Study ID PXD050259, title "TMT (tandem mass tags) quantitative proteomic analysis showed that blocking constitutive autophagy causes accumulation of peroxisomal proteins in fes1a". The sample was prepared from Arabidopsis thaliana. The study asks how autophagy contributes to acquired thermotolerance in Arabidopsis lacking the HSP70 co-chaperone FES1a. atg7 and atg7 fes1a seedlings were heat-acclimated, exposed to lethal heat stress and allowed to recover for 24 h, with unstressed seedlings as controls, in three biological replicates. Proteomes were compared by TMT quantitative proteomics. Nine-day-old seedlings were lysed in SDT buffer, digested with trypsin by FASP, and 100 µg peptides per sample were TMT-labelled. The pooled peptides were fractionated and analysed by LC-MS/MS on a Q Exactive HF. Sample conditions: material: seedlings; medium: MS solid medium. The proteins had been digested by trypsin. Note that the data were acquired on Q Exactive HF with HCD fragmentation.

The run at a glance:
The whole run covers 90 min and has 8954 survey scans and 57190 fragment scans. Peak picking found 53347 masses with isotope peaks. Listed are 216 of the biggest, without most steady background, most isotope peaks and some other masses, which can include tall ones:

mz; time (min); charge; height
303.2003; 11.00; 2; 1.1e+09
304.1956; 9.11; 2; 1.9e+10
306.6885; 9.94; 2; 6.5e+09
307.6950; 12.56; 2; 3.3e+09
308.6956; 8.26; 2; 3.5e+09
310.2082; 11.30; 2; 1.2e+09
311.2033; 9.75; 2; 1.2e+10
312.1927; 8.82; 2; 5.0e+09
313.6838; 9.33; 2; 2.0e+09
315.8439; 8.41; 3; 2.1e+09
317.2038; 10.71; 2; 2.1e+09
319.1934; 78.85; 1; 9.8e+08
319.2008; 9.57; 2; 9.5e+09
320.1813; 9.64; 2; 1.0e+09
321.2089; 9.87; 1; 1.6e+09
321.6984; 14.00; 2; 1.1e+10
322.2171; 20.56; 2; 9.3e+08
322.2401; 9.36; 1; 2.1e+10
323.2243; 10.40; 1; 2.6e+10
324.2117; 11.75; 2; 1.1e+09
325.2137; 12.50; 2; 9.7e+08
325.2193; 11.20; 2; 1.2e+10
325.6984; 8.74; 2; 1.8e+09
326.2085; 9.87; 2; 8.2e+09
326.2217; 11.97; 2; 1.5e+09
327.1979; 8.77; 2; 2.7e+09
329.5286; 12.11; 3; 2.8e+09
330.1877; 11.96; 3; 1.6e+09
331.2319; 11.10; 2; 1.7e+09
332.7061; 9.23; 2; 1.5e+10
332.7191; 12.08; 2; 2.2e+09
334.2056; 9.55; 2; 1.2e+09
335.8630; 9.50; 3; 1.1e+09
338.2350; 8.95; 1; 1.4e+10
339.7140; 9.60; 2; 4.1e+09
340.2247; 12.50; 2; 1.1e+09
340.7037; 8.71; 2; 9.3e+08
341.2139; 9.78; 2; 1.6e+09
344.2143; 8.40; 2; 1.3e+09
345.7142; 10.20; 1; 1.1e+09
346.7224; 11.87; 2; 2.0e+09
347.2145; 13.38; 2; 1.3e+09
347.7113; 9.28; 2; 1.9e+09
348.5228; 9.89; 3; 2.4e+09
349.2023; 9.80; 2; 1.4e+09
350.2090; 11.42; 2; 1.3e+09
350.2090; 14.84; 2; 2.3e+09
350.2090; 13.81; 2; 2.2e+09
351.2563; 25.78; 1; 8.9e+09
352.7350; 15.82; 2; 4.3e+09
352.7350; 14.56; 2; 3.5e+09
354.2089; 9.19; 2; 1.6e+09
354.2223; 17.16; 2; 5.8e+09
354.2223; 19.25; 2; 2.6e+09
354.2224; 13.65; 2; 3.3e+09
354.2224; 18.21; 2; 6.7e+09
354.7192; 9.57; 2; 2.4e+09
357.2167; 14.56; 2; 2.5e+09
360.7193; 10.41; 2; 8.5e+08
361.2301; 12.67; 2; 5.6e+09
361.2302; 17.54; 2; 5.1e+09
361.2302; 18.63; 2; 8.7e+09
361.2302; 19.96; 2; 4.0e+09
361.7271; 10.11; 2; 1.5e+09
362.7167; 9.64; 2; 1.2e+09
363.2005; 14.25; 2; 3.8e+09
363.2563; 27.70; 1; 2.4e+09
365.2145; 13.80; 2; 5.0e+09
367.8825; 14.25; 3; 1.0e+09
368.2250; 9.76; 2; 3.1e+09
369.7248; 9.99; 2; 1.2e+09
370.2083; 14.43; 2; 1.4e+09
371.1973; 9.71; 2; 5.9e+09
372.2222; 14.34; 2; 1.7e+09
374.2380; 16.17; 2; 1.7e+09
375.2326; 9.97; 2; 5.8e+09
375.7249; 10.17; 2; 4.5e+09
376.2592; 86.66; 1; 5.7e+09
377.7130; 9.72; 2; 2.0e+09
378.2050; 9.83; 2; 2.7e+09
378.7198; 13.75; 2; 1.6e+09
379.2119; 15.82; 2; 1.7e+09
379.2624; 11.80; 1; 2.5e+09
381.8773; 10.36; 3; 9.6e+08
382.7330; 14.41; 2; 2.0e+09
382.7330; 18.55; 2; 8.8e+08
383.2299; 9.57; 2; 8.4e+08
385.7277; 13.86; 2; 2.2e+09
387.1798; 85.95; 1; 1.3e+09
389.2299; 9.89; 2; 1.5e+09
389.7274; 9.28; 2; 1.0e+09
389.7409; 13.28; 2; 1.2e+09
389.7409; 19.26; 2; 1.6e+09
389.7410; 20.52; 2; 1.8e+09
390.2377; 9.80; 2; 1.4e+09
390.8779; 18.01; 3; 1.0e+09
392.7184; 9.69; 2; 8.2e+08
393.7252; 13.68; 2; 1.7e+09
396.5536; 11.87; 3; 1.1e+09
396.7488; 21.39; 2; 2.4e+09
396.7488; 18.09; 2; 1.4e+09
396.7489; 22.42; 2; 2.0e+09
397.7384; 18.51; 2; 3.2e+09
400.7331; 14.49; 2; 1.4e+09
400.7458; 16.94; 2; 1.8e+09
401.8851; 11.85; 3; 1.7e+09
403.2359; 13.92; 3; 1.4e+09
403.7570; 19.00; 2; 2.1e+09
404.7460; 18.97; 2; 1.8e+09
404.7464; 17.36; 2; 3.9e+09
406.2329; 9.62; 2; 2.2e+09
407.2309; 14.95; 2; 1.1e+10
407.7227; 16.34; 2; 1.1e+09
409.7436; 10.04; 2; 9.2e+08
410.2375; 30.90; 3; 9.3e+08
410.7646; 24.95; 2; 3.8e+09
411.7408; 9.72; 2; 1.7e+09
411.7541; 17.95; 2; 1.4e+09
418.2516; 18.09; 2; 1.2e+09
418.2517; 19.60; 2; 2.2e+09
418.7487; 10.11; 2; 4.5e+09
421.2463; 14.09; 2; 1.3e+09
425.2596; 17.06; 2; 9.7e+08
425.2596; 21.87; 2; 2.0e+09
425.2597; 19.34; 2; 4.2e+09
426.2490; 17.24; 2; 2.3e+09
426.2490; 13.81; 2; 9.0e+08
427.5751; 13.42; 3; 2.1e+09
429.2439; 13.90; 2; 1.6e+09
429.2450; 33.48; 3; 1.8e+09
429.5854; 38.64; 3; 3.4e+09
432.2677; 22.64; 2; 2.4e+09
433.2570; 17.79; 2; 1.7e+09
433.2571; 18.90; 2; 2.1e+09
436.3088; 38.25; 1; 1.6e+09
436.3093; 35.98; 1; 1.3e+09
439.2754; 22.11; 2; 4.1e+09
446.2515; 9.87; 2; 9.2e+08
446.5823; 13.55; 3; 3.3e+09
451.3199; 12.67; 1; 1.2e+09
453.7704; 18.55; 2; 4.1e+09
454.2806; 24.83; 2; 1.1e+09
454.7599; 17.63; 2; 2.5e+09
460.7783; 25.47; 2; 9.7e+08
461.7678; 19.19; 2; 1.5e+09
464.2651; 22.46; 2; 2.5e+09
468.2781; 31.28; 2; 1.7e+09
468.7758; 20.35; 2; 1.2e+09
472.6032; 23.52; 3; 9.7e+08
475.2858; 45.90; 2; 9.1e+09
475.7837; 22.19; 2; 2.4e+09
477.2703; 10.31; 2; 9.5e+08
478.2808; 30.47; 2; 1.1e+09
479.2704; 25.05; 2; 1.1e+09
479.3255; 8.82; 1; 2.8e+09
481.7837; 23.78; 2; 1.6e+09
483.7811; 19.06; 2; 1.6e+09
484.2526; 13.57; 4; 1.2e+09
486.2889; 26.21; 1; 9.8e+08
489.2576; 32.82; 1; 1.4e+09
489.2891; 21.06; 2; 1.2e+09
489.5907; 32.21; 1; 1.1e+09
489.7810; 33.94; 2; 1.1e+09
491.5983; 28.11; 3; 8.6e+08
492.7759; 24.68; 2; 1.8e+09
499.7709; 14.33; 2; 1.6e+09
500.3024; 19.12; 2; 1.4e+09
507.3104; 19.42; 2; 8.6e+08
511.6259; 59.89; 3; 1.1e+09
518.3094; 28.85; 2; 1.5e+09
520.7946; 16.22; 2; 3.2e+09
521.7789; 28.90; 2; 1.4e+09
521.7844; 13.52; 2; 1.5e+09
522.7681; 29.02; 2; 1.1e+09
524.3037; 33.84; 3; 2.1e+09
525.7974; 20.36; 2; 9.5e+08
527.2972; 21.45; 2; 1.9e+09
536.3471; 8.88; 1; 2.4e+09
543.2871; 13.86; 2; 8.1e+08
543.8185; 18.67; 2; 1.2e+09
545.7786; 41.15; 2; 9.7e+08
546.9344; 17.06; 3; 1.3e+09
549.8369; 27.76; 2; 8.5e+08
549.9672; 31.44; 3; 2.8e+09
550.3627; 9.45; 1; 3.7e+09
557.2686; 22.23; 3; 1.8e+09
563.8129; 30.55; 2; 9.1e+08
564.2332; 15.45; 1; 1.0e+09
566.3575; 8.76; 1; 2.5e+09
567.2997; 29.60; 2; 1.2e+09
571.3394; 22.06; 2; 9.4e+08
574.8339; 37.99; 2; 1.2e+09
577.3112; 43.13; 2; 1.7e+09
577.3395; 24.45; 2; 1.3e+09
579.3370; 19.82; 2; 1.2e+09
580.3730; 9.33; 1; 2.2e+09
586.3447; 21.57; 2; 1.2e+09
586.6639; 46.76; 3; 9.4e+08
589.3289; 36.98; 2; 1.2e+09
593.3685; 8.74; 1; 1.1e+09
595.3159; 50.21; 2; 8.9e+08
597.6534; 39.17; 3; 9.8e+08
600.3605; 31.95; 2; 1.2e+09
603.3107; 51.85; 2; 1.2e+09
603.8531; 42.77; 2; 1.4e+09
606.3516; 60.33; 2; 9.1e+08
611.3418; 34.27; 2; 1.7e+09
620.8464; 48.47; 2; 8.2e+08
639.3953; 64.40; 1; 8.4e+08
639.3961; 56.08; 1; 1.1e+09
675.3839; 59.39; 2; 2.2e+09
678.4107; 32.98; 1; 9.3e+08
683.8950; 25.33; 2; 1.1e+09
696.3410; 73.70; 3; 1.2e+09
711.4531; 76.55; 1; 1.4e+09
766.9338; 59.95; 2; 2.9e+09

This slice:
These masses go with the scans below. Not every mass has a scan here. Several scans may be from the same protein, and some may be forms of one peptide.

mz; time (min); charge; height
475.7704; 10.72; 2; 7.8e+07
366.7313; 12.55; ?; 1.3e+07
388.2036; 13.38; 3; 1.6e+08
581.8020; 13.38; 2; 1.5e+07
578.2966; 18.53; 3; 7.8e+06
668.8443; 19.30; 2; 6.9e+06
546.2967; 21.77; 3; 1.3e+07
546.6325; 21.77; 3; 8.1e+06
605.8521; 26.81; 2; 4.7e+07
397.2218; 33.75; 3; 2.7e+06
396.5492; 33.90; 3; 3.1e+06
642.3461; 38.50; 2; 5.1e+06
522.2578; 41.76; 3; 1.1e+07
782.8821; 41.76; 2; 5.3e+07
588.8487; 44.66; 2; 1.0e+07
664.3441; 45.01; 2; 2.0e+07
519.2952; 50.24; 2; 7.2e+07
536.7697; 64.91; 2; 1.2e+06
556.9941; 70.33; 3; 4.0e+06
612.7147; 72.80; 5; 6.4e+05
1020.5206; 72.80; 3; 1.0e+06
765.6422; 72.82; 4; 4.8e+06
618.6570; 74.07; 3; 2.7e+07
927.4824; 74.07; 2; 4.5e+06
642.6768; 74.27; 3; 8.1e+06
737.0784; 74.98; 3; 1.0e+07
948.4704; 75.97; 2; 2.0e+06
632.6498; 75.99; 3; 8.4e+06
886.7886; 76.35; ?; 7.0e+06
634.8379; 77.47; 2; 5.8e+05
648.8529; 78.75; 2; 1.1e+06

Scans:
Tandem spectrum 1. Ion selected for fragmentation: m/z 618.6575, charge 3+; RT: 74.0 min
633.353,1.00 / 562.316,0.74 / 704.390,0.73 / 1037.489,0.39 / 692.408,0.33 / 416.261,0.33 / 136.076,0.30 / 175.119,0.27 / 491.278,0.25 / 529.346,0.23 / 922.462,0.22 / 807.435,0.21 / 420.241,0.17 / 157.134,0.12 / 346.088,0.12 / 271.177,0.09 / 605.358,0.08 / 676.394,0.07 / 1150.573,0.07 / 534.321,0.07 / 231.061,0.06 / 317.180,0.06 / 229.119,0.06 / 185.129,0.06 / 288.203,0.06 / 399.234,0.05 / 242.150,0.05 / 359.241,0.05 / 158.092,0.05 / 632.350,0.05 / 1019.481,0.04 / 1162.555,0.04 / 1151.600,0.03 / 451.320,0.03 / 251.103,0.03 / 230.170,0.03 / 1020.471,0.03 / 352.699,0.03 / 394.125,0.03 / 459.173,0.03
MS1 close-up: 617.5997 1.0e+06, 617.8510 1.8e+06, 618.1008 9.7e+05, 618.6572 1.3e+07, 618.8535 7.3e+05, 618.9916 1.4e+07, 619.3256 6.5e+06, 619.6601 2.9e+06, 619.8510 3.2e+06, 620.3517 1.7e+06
Leading candidate: (tmtpro)-DAAAAIDDDYLGAIR
Est. probability: 0.99
Peaks accounted for: 175.119 is y1 | 288.203 is y2 | 359.241 is y3 | 416.261 is y4 | 529.346 is y5 | 692.408 is y6 | 807.435 is y7 | 922.462 is y8 | 1037.489 is y9 | 1150.573 is y10 | 420.241 is b1 | 491.278 is b2 | 562.316 is b3 | 633.353 is b4 | 704.390 is b5 | 1162.555 is b9 | 158.092 is y1-NH3 | 271.177 is y2-NH3 | 399.234 is y4-NH3 | 1019.481 is y9-H2O | 1020.471 is y9-NH3 | 534.321 is a3 | 605.358 is a4 | 676.394 is a5 | 157.134 is int AI-CO | 185.129 is int AI | 229.119 is int ID | 231.061 is int DD | 242.150 is int LGA | 346.088 is int DDD | 394.125 is int DDY | 459.173 is int IDDD | 136.076 is Y immonium

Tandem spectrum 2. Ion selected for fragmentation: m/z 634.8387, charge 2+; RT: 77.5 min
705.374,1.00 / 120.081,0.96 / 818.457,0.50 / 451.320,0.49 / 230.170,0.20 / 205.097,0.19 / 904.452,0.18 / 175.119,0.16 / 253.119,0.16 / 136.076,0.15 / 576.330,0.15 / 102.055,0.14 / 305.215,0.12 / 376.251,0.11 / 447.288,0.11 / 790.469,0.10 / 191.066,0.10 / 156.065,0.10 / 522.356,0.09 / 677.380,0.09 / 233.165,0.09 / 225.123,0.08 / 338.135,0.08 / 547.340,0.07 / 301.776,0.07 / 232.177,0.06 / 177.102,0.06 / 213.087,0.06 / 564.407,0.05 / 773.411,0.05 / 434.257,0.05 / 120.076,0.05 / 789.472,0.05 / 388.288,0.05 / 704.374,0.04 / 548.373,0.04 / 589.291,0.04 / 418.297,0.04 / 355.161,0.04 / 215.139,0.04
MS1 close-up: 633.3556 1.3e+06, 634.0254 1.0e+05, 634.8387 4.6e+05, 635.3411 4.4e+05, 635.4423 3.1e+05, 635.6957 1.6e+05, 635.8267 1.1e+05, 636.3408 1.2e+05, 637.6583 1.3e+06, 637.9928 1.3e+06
Leading candidate: (tmtpro)-AAEEIIFGD
Est. probability: 0.99
Peaks accounted for: 191.066 is y2 | 338.135 is y3 | 376.251 is b1 | 447.288 is b2 | 576.330 is b3 | 705.374 is b4 | 818.457 is b5 | 677.380 is a4 | 177.102 is int FG-CO | 205.097 is int FG | 102.055 is E immonium | 120.081 is F immonium | 305.215 is intact tag

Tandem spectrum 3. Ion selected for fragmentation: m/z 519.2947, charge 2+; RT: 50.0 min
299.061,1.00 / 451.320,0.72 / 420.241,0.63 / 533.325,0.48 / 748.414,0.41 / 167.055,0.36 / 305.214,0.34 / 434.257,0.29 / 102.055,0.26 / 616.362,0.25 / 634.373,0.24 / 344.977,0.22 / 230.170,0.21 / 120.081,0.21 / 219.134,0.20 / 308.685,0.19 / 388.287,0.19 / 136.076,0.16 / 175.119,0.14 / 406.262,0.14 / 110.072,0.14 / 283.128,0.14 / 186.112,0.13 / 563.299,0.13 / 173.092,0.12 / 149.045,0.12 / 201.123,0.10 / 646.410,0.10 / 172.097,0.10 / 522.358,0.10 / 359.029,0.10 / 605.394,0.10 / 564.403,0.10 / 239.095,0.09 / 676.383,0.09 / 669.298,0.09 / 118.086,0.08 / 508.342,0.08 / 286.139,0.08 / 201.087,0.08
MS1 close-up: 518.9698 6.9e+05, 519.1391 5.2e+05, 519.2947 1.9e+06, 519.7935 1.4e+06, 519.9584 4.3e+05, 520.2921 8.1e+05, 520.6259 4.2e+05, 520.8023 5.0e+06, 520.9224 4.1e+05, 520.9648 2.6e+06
Leading candidate: (tmtpro)-DLTNATV
Est. probability: 0.85
Peaks accounted for: 118.086 is y1 | 219.134 is y2 | 420.241 is b1 | 533.325 is b2 | 634.373 is b3 | 748.414 is b4 | 201.123 is y2-H2O | 616.362 is b3-H2O | 305.214 is intact tag

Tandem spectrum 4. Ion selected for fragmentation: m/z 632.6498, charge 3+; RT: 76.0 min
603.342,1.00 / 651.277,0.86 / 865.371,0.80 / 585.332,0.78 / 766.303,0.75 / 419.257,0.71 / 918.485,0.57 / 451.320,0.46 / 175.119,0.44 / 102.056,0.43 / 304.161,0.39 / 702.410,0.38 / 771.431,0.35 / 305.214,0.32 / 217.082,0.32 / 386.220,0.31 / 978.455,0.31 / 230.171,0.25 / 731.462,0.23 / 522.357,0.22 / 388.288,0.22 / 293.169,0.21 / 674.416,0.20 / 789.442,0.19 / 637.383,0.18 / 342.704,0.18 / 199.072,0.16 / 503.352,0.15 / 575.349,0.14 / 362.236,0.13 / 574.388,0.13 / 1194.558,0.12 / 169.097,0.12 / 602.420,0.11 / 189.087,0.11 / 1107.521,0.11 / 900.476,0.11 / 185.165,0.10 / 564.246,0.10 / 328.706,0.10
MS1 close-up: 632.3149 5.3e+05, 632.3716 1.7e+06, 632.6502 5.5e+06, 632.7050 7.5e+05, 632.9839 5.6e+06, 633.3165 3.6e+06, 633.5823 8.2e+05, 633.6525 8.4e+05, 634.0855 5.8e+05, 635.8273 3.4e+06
Leading candidate: (tmtpro)-GGPSVSEIVDSMEER
Est. probability: 0.99
Peaks accounted for: 175.119 is y1 | 304.161 is y2 | 564.246 is y4 | 651.277 is y5 | 766.303 is y6 | 865.371 is y7 | 978.455 is y8 | 362.236 is b1 | 419.257 is b2 | 603.342 is b4 | 702.410 is b5 | 789.442 is b6 | 918.485 is b7 | 585.332 is b4-H2O | 771.431 is b6-H2O | 900.476 is b7-H2O | 575.349 is a4 | 674.416 is a5 | 189.087 is int SE-CO | 199.072 is int SE-H2O | 217.082 is int SE | 102.056 is E immonium | 305.214 is intact tag

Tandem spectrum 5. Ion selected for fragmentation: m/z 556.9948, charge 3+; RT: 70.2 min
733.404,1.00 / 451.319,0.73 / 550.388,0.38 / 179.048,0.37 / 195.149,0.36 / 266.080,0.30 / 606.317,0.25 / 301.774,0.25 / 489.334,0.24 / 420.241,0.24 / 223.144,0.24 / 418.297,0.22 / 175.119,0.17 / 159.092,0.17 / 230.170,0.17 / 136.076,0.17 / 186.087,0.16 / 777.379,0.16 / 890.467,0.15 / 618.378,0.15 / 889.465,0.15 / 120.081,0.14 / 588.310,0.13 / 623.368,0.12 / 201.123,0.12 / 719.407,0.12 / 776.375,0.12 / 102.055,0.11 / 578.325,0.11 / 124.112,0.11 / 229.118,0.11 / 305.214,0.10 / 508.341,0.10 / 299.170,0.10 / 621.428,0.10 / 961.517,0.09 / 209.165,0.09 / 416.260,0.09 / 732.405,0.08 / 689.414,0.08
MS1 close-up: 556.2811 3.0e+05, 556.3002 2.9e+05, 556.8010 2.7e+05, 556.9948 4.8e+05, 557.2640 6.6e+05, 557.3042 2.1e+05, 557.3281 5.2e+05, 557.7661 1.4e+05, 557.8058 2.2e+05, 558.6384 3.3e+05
Leading candidate: (tmtpro)-LAEDIDSAVK(tmtpro)
Est. probability: 0.99
Peaks accounted for: 451.319 is y1 | 550.388 is y2 | 621.428 is y3 | 418.297 is b1 | 489.334 is b2 | 618.378 is b3 | 733.404 is b4 | 961.517 is b6 | 102.055 is E immonium | 305.214 is intact tag

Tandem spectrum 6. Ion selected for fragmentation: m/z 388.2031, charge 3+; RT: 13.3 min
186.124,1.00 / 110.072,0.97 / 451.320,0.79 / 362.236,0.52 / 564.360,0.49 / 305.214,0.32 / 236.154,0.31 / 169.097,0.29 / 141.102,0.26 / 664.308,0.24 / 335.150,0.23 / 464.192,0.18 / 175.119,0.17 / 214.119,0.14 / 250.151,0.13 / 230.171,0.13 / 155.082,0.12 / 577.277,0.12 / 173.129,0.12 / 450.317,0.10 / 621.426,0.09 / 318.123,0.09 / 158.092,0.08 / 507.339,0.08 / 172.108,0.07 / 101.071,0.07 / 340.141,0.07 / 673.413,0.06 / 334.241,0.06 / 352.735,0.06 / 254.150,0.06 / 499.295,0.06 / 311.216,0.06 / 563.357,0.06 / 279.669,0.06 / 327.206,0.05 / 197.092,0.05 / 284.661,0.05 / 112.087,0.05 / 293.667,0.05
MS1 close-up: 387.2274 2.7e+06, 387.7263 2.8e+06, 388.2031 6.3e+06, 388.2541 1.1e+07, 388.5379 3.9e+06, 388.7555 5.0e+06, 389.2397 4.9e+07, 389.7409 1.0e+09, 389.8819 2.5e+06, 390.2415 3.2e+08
Leading candidate: (tmtpro)-GHSIEC(cam)R
Est. probability: 0.99
Peaks accounted for: 175.119 is y1 | 335.150 is y2 | 464.192 is y3 | 577.277 is y4 | 664.308 is y5 | 362.236 is b1 | 499.295 is b2 | 250.151 is b2 2+ | 293.667 is b3 2+ | 158.092 is y1-NH3 | 318.123 is y2-NH3 | 284.661 is b3-H2O 2+ | 334.241 is a1 | 110.072 is H immonium | 112.087 is R-NH3 immonium | 305.214 is intact tag

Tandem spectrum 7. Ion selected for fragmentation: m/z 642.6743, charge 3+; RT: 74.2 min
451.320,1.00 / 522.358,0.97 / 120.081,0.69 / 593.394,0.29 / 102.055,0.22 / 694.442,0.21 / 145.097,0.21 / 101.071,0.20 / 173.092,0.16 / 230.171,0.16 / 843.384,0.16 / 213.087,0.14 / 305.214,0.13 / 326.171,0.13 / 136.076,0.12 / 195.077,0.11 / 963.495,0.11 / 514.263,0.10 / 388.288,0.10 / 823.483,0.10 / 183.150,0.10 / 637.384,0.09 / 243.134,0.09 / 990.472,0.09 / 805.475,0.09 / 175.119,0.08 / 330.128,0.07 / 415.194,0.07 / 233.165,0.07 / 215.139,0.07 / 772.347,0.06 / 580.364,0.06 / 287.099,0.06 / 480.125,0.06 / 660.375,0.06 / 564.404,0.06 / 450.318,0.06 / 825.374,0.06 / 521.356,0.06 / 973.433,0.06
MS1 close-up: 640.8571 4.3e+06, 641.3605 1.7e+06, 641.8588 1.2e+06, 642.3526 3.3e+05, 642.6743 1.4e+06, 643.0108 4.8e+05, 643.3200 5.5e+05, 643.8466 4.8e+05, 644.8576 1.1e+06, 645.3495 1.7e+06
Leading candidate: no reliable match

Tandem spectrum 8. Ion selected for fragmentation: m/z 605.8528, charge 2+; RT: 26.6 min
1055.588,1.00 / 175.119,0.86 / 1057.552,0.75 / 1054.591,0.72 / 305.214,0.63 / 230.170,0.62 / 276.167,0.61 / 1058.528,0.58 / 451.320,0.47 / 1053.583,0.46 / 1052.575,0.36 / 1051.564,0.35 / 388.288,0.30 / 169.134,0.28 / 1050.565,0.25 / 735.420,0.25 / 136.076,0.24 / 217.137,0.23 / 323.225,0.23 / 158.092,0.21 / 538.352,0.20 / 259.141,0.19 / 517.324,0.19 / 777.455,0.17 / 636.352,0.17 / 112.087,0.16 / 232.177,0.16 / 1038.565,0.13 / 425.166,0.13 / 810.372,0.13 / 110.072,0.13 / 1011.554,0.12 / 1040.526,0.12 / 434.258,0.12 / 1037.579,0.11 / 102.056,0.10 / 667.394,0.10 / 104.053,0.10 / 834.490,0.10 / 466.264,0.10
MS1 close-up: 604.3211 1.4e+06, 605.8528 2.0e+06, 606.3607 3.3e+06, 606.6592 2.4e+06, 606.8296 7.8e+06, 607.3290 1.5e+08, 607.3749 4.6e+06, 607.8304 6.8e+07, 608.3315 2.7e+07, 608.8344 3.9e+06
Leading candidate: (tmtpro)-ETTVVTTR
Est. probability: 0.99
Peaks accounted for: 175.119 is y1 | 276.167 is y2 | 777.455 is y7 | 434.258 is b1 | 636.352 is b3 | 735.420 is b4 | 834.490 is b5 | 158.092 is y1-NH3 | 259.141 is y2-NH3 | 102.056 is E immonium | 112.087 is R-NH3 immonium | 305.214 is intact tag

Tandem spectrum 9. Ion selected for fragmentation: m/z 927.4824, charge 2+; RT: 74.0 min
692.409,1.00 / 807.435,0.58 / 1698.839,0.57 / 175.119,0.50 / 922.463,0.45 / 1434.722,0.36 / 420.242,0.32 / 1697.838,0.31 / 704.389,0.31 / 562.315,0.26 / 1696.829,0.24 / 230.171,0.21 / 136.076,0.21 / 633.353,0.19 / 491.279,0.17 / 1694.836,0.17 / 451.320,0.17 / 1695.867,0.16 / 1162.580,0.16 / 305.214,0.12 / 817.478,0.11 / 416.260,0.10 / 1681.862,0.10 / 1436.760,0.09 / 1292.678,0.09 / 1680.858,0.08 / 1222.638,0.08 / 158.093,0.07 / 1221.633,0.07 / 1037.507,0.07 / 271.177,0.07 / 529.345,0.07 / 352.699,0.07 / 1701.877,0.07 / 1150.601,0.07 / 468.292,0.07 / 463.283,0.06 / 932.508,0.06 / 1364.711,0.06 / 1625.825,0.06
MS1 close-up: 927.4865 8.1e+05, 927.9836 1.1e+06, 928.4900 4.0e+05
Same neutral mass as scan 1, in a different charge state and at about the same time. The peaks in common include scan 1's b4, b5, y1, y4, y5, y6, y7 and y8.
Leading candidate: (tmtpro)-DAAAAIDDDYLGAIR
Est. probability: 0.99
Peaks accounted for: 175.119 is y1 | 416.260 is y4 | 529.345 is y5 | 692.409 is y6 | 807.435 is y7 | 922.463 is y8 | 1434.722 is y14 | 420.242 is b1 | 491.279 is b2 | 562.315 is b3 | 633.353 is b4 | 704.389 is b5 | 817.478 is b6 | 932.508 is b7 | 158.093 is y1-NH3 | 271.177 is y2-NH3 | 463.283 is a2 | 136.076 is Y immonium | 305.214 is intact tag

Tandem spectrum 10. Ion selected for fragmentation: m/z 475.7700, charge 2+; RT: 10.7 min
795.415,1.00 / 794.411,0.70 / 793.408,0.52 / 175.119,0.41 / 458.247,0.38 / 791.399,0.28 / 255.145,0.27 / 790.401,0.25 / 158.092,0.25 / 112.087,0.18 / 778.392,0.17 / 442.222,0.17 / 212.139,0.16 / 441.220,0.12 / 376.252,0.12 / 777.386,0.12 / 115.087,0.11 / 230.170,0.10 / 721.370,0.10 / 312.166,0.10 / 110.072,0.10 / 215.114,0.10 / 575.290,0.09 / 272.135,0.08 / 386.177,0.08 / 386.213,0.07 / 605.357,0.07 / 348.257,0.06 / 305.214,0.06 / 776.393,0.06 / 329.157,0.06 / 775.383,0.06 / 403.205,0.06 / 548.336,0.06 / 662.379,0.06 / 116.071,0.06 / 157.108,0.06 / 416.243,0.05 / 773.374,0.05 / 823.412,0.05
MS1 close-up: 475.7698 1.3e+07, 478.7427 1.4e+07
Leading candidate: (tmtpro)-ATAGGGGR
Est. probability: 0.99
Peaks accounted for: 175.119 is y1 | 403.205 is y5 | 575.290 is y7 | 376.252 is b1 | 548.336 is b3 | 605.357 is b4 | 662.379 is b5 | 157.108 is y1-H2O | 158.092 is y1-NH3 | 215.114 is y2-NH3 | 272.135 is y3-NH3 | 329.157 is y4-NH3 | 386.177 is y5-NH3 | 348.257 is a1 | 112.087 is R-NH3 immonium | 305.214 is intact tag

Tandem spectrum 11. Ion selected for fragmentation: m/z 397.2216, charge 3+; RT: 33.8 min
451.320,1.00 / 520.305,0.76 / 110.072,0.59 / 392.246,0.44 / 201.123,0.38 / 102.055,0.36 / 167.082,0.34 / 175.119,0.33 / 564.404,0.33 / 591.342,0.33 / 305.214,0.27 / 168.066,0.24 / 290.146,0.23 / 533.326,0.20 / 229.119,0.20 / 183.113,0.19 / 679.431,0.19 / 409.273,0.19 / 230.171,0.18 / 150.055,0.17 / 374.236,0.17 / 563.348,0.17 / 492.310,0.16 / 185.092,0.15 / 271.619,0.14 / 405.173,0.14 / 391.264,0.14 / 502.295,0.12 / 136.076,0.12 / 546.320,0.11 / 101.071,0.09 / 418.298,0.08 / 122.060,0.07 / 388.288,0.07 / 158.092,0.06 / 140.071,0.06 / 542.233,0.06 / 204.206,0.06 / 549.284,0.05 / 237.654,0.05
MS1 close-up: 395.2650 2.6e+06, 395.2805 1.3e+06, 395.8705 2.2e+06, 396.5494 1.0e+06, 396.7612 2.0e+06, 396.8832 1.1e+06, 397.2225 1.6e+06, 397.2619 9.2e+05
Leading candidate: (tmtpro)-LDLHDDR isolated at M+2
Est. probability: 0.90
Peaks accounted for: 175.119 is y1 | 290.146 is y2 | 405.173 is y3 | 542.233 is y4 | 271.619 is y4 2+ | 418.298 is b1 | 533.326 is b2 | 158.092 is y1-NH3 | 110.072 is H immonium | 305.214 is intact tag

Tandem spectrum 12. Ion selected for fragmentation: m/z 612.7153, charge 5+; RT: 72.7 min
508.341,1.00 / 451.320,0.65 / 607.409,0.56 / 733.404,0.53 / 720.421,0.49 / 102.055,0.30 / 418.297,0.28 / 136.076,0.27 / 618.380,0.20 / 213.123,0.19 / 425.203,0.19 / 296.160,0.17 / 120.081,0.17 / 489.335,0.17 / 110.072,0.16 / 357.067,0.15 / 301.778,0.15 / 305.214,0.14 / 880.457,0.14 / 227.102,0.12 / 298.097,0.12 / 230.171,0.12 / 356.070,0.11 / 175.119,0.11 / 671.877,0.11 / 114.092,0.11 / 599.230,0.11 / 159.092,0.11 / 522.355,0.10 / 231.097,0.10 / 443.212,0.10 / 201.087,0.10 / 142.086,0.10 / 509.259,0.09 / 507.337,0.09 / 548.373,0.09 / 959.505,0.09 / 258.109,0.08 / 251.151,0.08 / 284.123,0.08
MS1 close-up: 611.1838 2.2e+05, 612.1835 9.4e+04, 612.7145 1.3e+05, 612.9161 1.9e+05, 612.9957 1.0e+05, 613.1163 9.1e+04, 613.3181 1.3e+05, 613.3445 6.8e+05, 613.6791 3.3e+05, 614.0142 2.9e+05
Leading candidate: (tmtpro)-IAEDPEEQDAESVLVLHC(cam)PDGK(tmtpro)
Est. probability: 0.99
Peaks accounted for: 451.320 is y1 | 508.341 is y2 | 720.421 is y4 | 880.457 is y5 | 509.259 is y6 2+ | 671.877 is y9 2+ | 418.297 is b1 | 489.335 is b2 | 618.380 is b3 | 733.404 is b4 | 959.505 is b6 | 201.087 is int AE | 227.102 is int PE | 251.151 is int LH | 258.109 is int EQ | 298.097 is int HC(cam) | 599.230 is int PEEQD | 102.055 is E immonium | 110.072 is H immonium | 305.214 is intact tag

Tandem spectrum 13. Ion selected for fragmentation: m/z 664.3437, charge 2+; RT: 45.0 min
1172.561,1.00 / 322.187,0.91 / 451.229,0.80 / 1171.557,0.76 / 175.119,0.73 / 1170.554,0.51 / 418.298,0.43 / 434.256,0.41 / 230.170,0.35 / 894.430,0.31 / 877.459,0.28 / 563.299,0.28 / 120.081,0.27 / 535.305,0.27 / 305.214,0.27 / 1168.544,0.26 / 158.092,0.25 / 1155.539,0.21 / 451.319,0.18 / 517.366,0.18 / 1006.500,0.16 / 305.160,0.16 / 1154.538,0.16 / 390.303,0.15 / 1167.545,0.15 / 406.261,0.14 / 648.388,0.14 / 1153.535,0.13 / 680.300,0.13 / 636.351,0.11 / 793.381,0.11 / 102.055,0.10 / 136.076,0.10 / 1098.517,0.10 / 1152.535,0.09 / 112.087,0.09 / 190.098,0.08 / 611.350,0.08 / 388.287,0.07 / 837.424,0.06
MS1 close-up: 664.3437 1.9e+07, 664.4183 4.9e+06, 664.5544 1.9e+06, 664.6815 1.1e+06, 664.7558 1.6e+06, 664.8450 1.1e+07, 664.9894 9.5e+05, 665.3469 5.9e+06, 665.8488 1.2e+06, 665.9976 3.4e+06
Leading candidate: (tmtpro)-ETIGGDEFR
Est. probability: 0.99
Peaks accounted for: 175.119 is y1 | 322.187 is y2 | 451.229 is y3 | 680.300 is y6 | 793.381 is y7 | 894.430 is y8 | 434.256 is b1 | 535.305 is b2 | 648.388 is b3 | 877.459 is b6 | 1006.500 is b7 | 158.092 is y1-NH3 | 305.160 is y2-NH3 | 406.261 is a1 | 102.055 is E immonium | 112.087 is R-NH3 immonium | 120.081 is F immonium | 305.214 is intact tag

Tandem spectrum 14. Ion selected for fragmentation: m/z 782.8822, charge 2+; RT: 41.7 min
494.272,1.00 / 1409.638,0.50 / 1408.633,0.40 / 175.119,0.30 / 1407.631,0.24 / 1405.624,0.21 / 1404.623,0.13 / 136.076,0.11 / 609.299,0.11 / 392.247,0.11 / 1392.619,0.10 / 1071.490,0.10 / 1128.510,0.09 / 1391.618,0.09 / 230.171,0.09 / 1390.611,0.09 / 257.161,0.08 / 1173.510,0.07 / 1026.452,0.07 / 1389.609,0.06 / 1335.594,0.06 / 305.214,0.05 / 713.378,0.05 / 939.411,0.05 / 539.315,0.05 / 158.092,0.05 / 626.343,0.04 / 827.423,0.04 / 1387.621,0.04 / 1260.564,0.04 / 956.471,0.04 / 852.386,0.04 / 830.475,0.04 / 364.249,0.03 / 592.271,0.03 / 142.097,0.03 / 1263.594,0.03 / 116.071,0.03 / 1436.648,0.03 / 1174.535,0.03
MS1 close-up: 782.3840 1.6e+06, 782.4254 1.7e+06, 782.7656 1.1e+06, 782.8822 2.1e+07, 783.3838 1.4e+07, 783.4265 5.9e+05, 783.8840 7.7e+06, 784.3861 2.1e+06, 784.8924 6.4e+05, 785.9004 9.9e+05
Leading candidate: (tmtpro)-SFSSGGEDGYVR
Est. probability: 0.99
Peaks accounted for: 175.119 is y1 | 494.272 is y4 | 609.299 is y5 | 852.386 is y8 | 939.411 is y9 | 1026.452 is y10 | 1173.510 is y11 | 392.247 is b1 | 539.315 is b2 | 626.343 is b3 | 713.378 is b4 | 827.423 is b6 | 956.471 is b7 | 1071.490 is b8 | 1128.510 is b9 | 158.092 is y1-NH3 | 257.161 is y2-NH3 | 592.271 is y5-NH3 | 364.249 is a1 | 136.076 is Y immonium | 305.214 is intact tag

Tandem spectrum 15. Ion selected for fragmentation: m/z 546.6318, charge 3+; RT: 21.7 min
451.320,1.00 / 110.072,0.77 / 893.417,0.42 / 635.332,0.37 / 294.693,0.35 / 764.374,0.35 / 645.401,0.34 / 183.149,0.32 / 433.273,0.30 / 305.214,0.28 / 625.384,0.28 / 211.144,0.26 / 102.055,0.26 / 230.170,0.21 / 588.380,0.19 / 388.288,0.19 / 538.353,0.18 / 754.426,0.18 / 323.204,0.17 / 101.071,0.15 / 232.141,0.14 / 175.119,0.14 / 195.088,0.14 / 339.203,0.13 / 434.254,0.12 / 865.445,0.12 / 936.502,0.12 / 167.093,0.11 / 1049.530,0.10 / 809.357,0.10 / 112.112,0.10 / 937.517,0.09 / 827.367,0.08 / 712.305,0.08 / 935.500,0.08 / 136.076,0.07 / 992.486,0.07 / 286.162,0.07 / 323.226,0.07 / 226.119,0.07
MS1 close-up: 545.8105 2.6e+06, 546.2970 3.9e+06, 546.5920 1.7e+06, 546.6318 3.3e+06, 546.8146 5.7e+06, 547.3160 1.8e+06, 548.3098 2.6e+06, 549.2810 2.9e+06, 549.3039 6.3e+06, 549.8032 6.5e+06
Leading candidate: (tmtpro)-QSDEEVGHK(tmtpro) isolated at M+1
Est. probability: 0.99
Peaks accounted for: 451.320 is y1 | 588.380 is y2 | 294.693 is y2 2+ | 645.401 is y3 | 323.204 is y3 2+ | 433.273 is b1 | 635.332 is b3 | 764.374 is b4 | 893.417 is b5 | 992.486 is b6 | 167.093 is int GH-CO | 195.088 is int GH | 101.071 is Q immonium | 102.055 is E immonium | 110.072 is H immonium | 305.214 is intact tag

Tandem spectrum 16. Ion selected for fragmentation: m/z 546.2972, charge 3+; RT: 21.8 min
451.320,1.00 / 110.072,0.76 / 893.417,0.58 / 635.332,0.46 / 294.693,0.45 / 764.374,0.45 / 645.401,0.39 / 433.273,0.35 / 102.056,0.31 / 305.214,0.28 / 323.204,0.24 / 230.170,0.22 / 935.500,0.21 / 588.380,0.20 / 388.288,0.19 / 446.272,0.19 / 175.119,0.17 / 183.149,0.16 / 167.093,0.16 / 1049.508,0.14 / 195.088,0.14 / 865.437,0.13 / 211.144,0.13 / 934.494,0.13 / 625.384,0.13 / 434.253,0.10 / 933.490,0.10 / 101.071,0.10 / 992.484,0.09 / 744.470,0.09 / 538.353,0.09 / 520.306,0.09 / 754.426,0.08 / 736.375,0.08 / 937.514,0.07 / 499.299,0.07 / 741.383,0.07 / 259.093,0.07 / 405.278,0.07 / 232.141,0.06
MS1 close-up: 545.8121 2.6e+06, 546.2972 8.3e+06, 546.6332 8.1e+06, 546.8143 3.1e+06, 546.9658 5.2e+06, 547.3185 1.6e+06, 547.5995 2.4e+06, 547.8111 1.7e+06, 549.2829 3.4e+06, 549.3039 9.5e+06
Leading candidate: (tmtpro)-QSDEEVGHK(tmtpro)
Est. probability: 0.99
Peaks accounted for: 451.320 is y1 | 588.380 is y2 | 294.693 is y2 2+ | 645.401 is y3 | 323.204 is y3 2+ | 744.470 is y4 | 433.273 is b1 | 520.306 is b2 | 635.332 is b3 | 764.374 is b4 | 893.417 is b5 | 992.484 is b6 | 1049.508 is b7 | 405.278 is a1 | 167.093 is int GH-CO | 195.088 is int GH | 259.093 is int EE | 101.071 is Q immonium | 102.056 is E immonium | 110.072 is H immonium | 305.214 is intact tag

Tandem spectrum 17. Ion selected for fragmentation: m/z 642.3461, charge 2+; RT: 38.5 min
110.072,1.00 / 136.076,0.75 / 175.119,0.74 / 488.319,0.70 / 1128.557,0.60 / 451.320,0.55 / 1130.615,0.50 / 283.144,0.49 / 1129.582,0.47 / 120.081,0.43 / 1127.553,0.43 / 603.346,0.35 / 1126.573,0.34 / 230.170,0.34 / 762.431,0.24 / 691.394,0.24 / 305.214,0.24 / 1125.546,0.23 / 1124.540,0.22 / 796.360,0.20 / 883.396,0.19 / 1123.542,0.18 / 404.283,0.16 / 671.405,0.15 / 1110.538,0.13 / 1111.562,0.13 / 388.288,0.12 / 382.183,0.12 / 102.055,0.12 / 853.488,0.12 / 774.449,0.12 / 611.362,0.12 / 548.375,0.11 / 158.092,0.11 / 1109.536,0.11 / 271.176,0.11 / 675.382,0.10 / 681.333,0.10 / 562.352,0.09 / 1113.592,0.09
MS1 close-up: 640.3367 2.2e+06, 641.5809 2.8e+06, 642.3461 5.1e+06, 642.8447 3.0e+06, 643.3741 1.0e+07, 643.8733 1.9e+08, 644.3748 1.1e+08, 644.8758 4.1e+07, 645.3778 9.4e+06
Leading candidate: (tmtpro)-SSSDDSLLR
Est. probability: 0.90
Peaks accounted for: 175.119 is y1 | 488.319 is y4 | 603.346 is y5 | 681.333 is b4 | 796.360 is b5 | 883.396 is b6 | 158.092 is y1-NH3 | 271.176 is y2-NH3 | 305.214 is intact tag

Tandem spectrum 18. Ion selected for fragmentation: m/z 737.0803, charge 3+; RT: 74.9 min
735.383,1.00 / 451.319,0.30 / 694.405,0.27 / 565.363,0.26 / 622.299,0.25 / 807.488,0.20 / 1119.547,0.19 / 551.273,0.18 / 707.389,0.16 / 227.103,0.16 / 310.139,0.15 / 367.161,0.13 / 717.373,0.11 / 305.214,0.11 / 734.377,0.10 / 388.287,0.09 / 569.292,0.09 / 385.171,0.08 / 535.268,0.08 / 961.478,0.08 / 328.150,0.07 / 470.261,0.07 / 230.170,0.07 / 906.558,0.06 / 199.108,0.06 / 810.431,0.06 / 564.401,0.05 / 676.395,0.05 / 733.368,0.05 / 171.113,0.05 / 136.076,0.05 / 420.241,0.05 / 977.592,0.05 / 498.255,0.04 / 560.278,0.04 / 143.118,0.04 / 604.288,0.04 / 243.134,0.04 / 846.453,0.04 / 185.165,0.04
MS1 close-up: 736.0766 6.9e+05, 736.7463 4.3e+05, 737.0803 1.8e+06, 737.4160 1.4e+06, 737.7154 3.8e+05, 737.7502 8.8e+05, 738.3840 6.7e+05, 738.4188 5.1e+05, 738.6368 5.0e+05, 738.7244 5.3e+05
Leading candidate: (tmtpro)-DDSIPETGIAVIENK(tmtpro)
Est. probability: 0.99
Peaks accounted for: 451.319 is y1 | 565.363 is y2 | 694.405 is y3 | 807.488 is y4 | 906.558 is y5 | 977.592 is y6 | 420.241 is b1 | 535.268 is b2 | 622.299 is b3 | 735.383 is b4 | 961.478 is b6 | 1119.547 is b8 | 676.395 is y3-H2O | 604.288 is b3-H2O | 717.373 is b4-H2O | 707.389 is a4 | 143.118 is int GI-CO | 171.113 is int GI | 199.108 is int PE-CO | 227.103 is int PE | 243.134 is int IE | 310.139 is int PET-H2O | 328.150 is int PET | 385.171 is int PETG | 498.255 is int PETGI | 569.292 is int PETGIA | 305.214 is intact tag

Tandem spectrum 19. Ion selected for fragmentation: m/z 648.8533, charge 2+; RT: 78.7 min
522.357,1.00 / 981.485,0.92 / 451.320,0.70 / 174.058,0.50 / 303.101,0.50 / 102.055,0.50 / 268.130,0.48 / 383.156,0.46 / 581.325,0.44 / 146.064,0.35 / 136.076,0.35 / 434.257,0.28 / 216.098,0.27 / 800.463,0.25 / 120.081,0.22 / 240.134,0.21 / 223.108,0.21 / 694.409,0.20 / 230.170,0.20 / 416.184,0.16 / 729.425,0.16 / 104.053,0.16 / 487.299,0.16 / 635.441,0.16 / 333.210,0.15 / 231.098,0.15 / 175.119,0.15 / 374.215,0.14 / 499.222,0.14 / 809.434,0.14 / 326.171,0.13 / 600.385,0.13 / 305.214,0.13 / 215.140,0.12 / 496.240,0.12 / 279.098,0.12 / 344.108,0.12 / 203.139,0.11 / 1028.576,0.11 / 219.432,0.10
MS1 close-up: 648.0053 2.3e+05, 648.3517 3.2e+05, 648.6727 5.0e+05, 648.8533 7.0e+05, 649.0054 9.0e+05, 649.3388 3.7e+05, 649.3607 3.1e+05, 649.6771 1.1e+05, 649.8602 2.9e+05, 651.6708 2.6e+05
Leading candidate: none found

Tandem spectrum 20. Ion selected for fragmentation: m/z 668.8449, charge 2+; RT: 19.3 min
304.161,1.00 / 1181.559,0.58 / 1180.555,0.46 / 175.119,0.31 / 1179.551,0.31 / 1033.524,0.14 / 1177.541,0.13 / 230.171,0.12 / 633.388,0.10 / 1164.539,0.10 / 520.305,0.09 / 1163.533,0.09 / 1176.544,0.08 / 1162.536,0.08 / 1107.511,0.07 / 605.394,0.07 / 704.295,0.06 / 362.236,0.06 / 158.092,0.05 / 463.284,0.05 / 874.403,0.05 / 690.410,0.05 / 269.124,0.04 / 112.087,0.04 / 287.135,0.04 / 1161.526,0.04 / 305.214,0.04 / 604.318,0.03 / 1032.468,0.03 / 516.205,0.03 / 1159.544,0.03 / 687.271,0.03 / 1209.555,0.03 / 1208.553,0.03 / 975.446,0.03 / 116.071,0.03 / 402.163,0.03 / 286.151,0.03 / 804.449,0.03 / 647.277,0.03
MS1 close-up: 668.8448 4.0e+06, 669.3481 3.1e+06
Leading candidate: (tmtpro)-GTGIGGGNDER
Est. probability: 0.99
Peaks accounted for: 175.119 is y1 | 304.161 is y2 | 647.277 is y6 | 704.295 is y7 | 874.403 is y9 | 975.446 is y10 | 362.236 is b1 | 463.284 is b2 | 520.305 is b3 | 633.388 is b4 | 690.410 is b5 | 804.449 is b7 | 1033.524 is b9 | 158.092 is y1-NH3 | 286.151 is y2-H2O | 287.135 is y2-NH3 | 402.163 is y3-NH3 | 516.205 is y4-NH3 | 687.271 is y7-NH3 | 605.394 is a4 | 112.087 is R-NH3 immonium | 305.214 is intact tag

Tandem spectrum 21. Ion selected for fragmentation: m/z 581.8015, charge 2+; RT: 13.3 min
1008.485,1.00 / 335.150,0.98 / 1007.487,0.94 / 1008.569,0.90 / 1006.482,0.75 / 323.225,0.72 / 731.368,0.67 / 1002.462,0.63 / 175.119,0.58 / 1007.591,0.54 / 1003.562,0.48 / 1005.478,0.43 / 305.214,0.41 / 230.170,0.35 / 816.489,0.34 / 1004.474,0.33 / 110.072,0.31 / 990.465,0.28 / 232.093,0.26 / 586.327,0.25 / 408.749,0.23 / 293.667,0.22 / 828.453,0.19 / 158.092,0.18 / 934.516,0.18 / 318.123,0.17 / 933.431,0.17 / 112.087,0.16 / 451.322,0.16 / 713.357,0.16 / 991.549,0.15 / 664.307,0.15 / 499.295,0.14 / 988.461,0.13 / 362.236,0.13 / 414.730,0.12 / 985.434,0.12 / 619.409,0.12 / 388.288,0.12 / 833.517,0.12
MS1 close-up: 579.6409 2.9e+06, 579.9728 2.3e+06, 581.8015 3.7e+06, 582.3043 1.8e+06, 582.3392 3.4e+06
Same neutral mass as scan 6, in a different charge state and at about the same time. Shared peaks include that scan's b1, b2, y1, y2 and y5.
Leading candidate: (tmtpro)-GHSIEC(cam)R
Est. probability: 0.99
Peaks accounted for: 175.119 is y1 | 335.150 is y2 | 664.307 is y5 | 362.236 is b1 | 499.295 is b2 | 586.327 is b3 | 828.453 is b5 | 414.730 is b5 2+ | 158.092 is y1-NH3 | 318.123 is y2-NH3 | 110.072 is H immonium | 112.087 is R-NH3 immonium | 305.214 is intact tag

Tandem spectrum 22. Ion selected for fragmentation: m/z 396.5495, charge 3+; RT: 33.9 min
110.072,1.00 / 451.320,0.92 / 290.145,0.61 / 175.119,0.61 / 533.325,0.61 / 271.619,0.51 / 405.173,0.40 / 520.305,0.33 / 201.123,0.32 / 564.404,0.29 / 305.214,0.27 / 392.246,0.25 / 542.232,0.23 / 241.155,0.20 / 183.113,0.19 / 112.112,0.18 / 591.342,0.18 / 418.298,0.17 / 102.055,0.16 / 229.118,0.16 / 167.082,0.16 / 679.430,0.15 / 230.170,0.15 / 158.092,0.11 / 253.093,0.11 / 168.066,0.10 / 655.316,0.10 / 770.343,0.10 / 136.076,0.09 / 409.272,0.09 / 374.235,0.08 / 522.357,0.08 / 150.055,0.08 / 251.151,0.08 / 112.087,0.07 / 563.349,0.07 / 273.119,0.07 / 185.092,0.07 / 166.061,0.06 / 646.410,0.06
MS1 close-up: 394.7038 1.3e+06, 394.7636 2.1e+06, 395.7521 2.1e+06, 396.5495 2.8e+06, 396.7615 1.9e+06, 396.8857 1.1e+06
Leading candidate: (tmtpro)-LDLHDDR
Est. probability: 0.99
Peaks accounted for: 175.119 is y1 | 290.145 is y2 | 405.173 is y3 | 542.232 is y4 | 271.619 is y4 2+ | 655.316 is y5 | 770.343 is y6 | 418.298 is b1 | 533.325 is b2 | 646.410 is b3 | 158.092 is y1-NH3 | 273.119 is y2-NH3 | 201.123 is int DL-CO | 229.118 is int DL | 251.151 is int LH | 253.093 is int HD | 110.072 is H immonium | 112.087 is R-NH3 immonium | 305.214 is intact tag

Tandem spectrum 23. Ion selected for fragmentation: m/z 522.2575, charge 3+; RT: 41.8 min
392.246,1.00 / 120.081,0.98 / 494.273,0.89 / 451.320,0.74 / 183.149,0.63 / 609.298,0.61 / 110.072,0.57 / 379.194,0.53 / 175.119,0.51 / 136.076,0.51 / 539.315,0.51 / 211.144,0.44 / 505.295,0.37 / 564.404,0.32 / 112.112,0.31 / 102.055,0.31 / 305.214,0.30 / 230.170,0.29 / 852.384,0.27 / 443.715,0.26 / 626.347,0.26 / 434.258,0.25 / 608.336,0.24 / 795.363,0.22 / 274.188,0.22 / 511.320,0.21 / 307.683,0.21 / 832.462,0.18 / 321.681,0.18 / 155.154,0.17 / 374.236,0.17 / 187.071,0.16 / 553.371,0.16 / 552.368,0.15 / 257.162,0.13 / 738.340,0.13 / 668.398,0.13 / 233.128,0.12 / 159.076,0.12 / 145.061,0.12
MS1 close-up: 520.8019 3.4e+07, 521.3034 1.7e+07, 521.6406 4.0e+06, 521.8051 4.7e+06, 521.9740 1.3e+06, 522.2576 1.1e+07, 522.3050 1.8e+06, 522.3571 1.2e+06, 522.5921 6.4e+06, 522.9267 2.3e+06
The same neutral mass as scan 14, at another charge and at about the same time. Recurring here: that scan's b1, b2, b3, y1, y4, y5 and y8.
Leading candidate: (tmtpro)-SFSSGGEDGYVR
Est. probability: 0.99
Peaks accounted for: 175.119 is y1 | 274.188 is y2 | 494.273 is y4 | 609.298 is y5 | 738.340 is y6 | 795.363 is y7 | 852.384 is y8 | 392.246 is b1 | 539.315 is b2 | 626.347 is b3 | 257.162 is y2-NH3 | 608.336 is b3-H2O | 511.320 is a2 | 145.061 is int SG | 159.076 is int GE-CO | 187.071 is int GE | 102.055 is E immonium | 120.081 is F immonium | 136.076 is Y immonium | 305.214 is intact tag

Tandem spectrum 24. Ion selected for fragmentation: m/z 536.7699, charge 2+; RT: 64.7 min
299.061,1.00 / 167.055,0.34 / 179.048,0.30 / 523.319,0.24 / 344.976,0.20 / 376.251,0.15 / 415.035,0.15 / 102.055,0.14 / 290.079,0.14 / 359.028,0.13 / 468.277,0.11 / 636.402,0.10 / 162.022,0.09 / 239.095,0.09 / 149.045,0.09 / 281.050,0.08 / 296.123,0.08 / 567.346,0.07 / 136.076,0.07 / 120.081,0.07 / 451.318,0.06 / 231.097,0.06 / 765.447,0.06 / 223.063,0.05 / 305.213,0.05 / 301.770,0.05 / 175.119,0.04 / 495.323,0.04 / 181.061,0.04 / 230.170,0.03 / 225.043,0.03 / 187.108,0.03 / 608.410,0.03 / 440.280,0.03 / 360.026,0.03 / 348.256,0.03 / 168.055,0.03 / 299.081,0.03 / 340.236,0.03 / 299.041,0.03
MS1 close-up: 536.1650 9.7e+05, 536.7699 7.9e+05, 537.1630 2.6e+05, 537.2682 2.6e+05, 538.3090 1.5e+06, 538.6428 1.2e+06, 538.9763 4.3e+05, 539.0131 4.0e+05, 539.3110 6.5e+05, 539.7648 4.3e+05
Leading candidate: not identified

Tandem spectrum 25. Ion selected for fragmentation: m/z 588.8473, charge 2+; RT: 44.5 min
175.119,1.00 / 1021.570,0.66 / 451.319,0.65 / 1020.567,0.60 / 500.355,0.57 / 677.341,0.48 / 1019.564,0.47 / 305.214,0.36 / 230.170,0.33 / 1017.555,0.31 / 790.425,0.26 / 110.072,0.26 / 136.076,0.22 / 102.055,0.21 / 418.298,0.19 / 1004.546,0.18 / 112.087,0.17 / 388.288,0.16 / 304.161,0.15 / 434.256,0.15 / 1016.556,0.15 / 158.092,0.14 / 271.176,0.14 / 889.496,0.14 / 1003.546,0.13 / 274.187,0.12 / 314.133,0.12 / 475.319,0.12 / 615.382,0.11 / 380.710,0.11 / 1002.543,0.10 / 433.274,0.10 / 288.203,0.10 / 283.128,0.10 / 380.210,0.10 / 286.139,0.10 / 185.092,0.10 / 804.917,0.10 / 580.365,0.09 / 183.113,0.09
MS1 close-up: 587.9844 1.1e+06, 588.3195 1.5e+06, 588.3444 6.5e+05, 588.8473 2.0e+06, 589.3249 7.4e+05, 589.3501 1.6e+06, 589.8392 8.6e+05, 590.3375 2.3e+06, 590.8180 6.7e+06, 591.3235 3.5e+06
Leading candidate: (tmtpro)-QEDIVLR
Est. probability: 0.99
Peaks accounted for: 175.119 is y1 | 288.203 is y2 | 500.355 is y4 | 615.382 is y5 | 433.274 is b1 | 677.341 is b3 | 790.425 is b4 | 889.496 is b5 | 158.092 is y1-NH3 | 271.176 is y2-NH3 | 102.055 is E immonium | 112.087 is R-NH3 immonium | 305.214 is intact tag

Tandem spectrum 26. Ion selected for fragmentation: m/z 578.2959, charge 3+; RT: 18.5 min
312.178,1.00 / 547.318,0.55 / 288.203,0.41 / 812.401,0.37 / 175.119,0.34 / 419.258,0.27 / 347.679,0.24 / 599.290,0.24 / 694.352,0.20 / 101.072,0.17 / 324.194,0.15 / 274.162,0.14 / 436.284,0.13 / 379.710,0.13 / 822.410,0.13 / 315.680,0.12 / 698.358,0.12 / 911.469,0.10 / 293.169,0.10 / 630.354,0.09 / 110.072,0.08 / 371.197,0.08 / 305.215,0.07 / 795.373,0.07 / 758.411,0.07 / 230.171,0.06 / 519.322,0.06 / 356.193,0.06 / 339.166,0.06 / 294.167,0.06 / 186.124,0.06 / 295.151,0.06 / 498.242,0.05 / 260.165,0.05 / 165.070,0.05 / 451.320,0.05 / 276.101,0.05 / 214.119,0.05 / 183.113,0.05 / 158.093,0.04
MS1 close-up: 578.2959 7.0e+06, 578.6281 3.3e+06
Leading candidate: (tmtpro)-NQM(ox)QVNVTADHR
Est. probability: 0.99
Peaks accounted for: 175.119 is y1 | 312.178 is y2 | 498.242 is y4 | 599.290 is y5 | 698.358 is y6 | 812.401 is y7 | 911.469 is y8 | 419.258 is b1 | 547.318 is b2 | 694.352 is b3 | 822.410 is b4 | 158.093 is y1-NH3 | 294.167 is y2-H2O | 295.151 is y2-NH3 | 795.373 is y7-NH3 | 630.354 is b3-CH4SO | 758.411 is b4-CH4SO | 519.322 is a2 | 186.124 is int VN-CO | 214.119 is int VN | 276.101 is int QM(ox) | 101.072 is Q immonium | 110.072 is H immonium | 305.215 is intact tag

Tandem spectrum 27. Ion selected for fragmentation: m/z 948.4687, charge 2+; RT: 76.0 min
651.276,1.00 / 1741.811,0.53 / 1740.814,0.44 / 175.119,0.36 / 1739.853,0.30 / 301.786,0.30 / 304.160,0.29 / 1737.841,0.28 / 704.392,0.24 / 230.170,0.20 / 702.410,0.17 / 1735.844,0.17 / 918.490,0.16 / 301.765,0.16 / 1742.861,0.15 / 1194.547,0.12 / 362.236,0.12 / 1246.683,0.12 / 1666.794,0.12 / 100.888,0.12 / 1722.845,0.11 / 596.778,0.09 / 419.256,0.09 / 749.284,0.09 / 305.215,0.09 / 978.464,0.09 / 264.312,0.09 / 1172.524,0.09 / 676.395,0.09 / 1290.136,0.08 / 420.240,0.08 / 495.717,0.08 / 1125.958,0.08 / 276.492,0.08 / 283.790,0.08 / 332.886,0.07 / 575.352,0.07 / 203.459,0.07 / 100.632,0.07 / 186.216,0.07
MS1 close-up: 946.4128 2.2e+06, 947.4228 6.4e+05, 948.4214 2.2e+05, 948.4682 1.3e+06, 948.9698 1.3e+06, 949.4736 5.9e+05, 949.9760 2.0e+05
Same neutral mass as scan 4, in a different charge state and at about the same time. Recurring here: scan 4's b1, b2, b5, b7, y1, y2, y5 and y8.
Leading candidate: (tmtpro)-GGPSVSEIVDSMEER
Est. probability: 0.99
Peaks accounted for: 175.119 is y1 | 304.160 is y2 | 651.276 is y5 | 978.464 is y8 | 362.236 is b1 | 419.256 is b2 | 702.410 is b5 | 918.490 is b7 | 749.284 is y6-NH3 | 305.215 is intact tag

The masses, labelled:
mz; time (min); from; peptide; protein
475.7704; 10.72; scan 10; (tmtpro)-ATAGGGGR; CAC2
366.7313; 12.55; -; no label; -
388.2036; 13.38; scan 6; (tmtpro)-GHSIEC(cam)R; CAC2
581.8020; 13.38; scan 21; (tmtpro)-GHSIEC(cam)R; CAC2
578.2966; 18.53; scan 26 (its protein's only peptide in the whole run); (tmtpro)-NQM(ox)QVNVTADHR; EMB3003 (rests on one peptide)
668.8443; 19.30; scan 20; (tmtpro)-GTGIGGGNDER; FTSH2 (or a close relative)
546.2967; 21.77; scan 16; (tmtpro)-QSDEEVGHK(tmtpro); TIF3I1
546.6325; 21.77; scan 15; (tmtpro)-QSDEEVGHK(tmtpro) isolated at M+1; TIF3I1
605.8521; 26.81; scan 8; (tmtpro)-ETTVVTTR; MDF20.5
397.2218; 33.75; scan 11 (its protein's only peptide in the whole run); (tmtpro)-LDLHDDR isolated at M+2; HIPP39 (rests on one peptide)
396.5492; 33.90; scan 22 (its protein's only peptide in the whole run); (tmtpro)-LDLHDDR; HIPP39 (rests on one peptide)
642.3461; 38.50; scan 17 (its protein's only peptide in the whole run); (tmtpro)-SSSDDSLLR; PLDGAMMA1 (rests on one peptide)
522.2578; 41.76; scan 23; (tmtpro)-SFSSGGEDGYVR; TIF3I1
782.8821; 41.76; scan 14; (tmtpro)-SFSSGGEDGYVR; TIF3I1
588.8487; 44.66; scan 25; (tmtpro)-QEDIVLR; CAC2
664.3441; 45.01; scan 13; (tmtpro)-ETIGGDEFR; FTSH2
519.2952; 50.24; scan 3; (tmtpro)-DLTNATV; CAC2
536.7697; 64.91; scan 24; no label; -
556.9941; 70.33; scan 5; (tmtpro)-LAEDIDSAVK(tmtpro); FTSH2
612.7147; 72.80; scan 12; (tmtpro)-IAEDPEEQDAESVLVLHC(cam)PDGK(tmtpro); TIF3I1
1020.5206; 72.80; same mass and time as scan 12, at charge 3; (tmtpro)-IAEDPEEQDAESVLVLHC(cam)PDGK(tmtpro); TIF3I1
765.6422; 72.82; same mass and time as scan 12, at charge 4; (tmtpro)-IAEDPEEQDAESVLVLHC(cam)PDGK(tmtpro); TIF3I1
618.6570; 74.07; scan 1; (tmtpro)-DAAAAIDDDYLGAIR; MDF20.5
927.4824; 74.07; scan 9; (tmtpro)-DAAAAIDDDYLGAIR; MDF20.5
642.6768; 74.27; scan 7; no label; -
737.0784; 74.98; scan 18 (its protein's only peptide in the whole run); (tmtpro)-DDSIPETGIAVIENK(tmtpro); CHI1 (rests on one peptide)
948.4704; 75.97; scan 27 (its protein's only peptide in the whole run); (tmtpro)-GGPSVSEIVDSMEER; PFK5 (rests on one peptide)
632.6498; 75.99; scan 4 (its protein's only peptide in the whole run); (tmtpro)-GGPSVSEIVDSMEER; PFK5 (rests on one peptide)
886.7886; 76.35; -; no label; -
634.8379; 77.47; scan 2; (tmtpro)-AAEEIIFGD; FTSH2
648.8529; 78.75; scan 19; no label; -

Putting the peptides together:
- Scans 1, 8 and 9: 2 peptides of Isopentenyl-diphosphate delta-isomerase (MDF20.5, Q9FM77). These scans cover residues 58-72 and 164-171 of its 329 residues.
- Scans 2, 5, 13 and 20: 4 peptides of ATP-dependent zinc metalloprotease FTSH 2, chloroplastic (FTSH2, O80860). These scans cover residues 336-346, 548-556, 614-623 and 655-663 of its 695 residues. 1 of the peptides could also come from a close relative.
- Scans 3, 6, 10, 21 and 25: 4 peptides of Biotin carboxylase, chloroplastic (CAC2, O04983). These scans cover residues 231-238, 397-410 and 531-537 of its 537 residues.
- Scans 12, 14, 15, 16 and 23: 3 peptides of Eukaryotic translation initiation factor 3 subunit I (TIF3I1, Q38884). These scans cover residues 127-148, 185-193 and 304-315 of its 328 residues.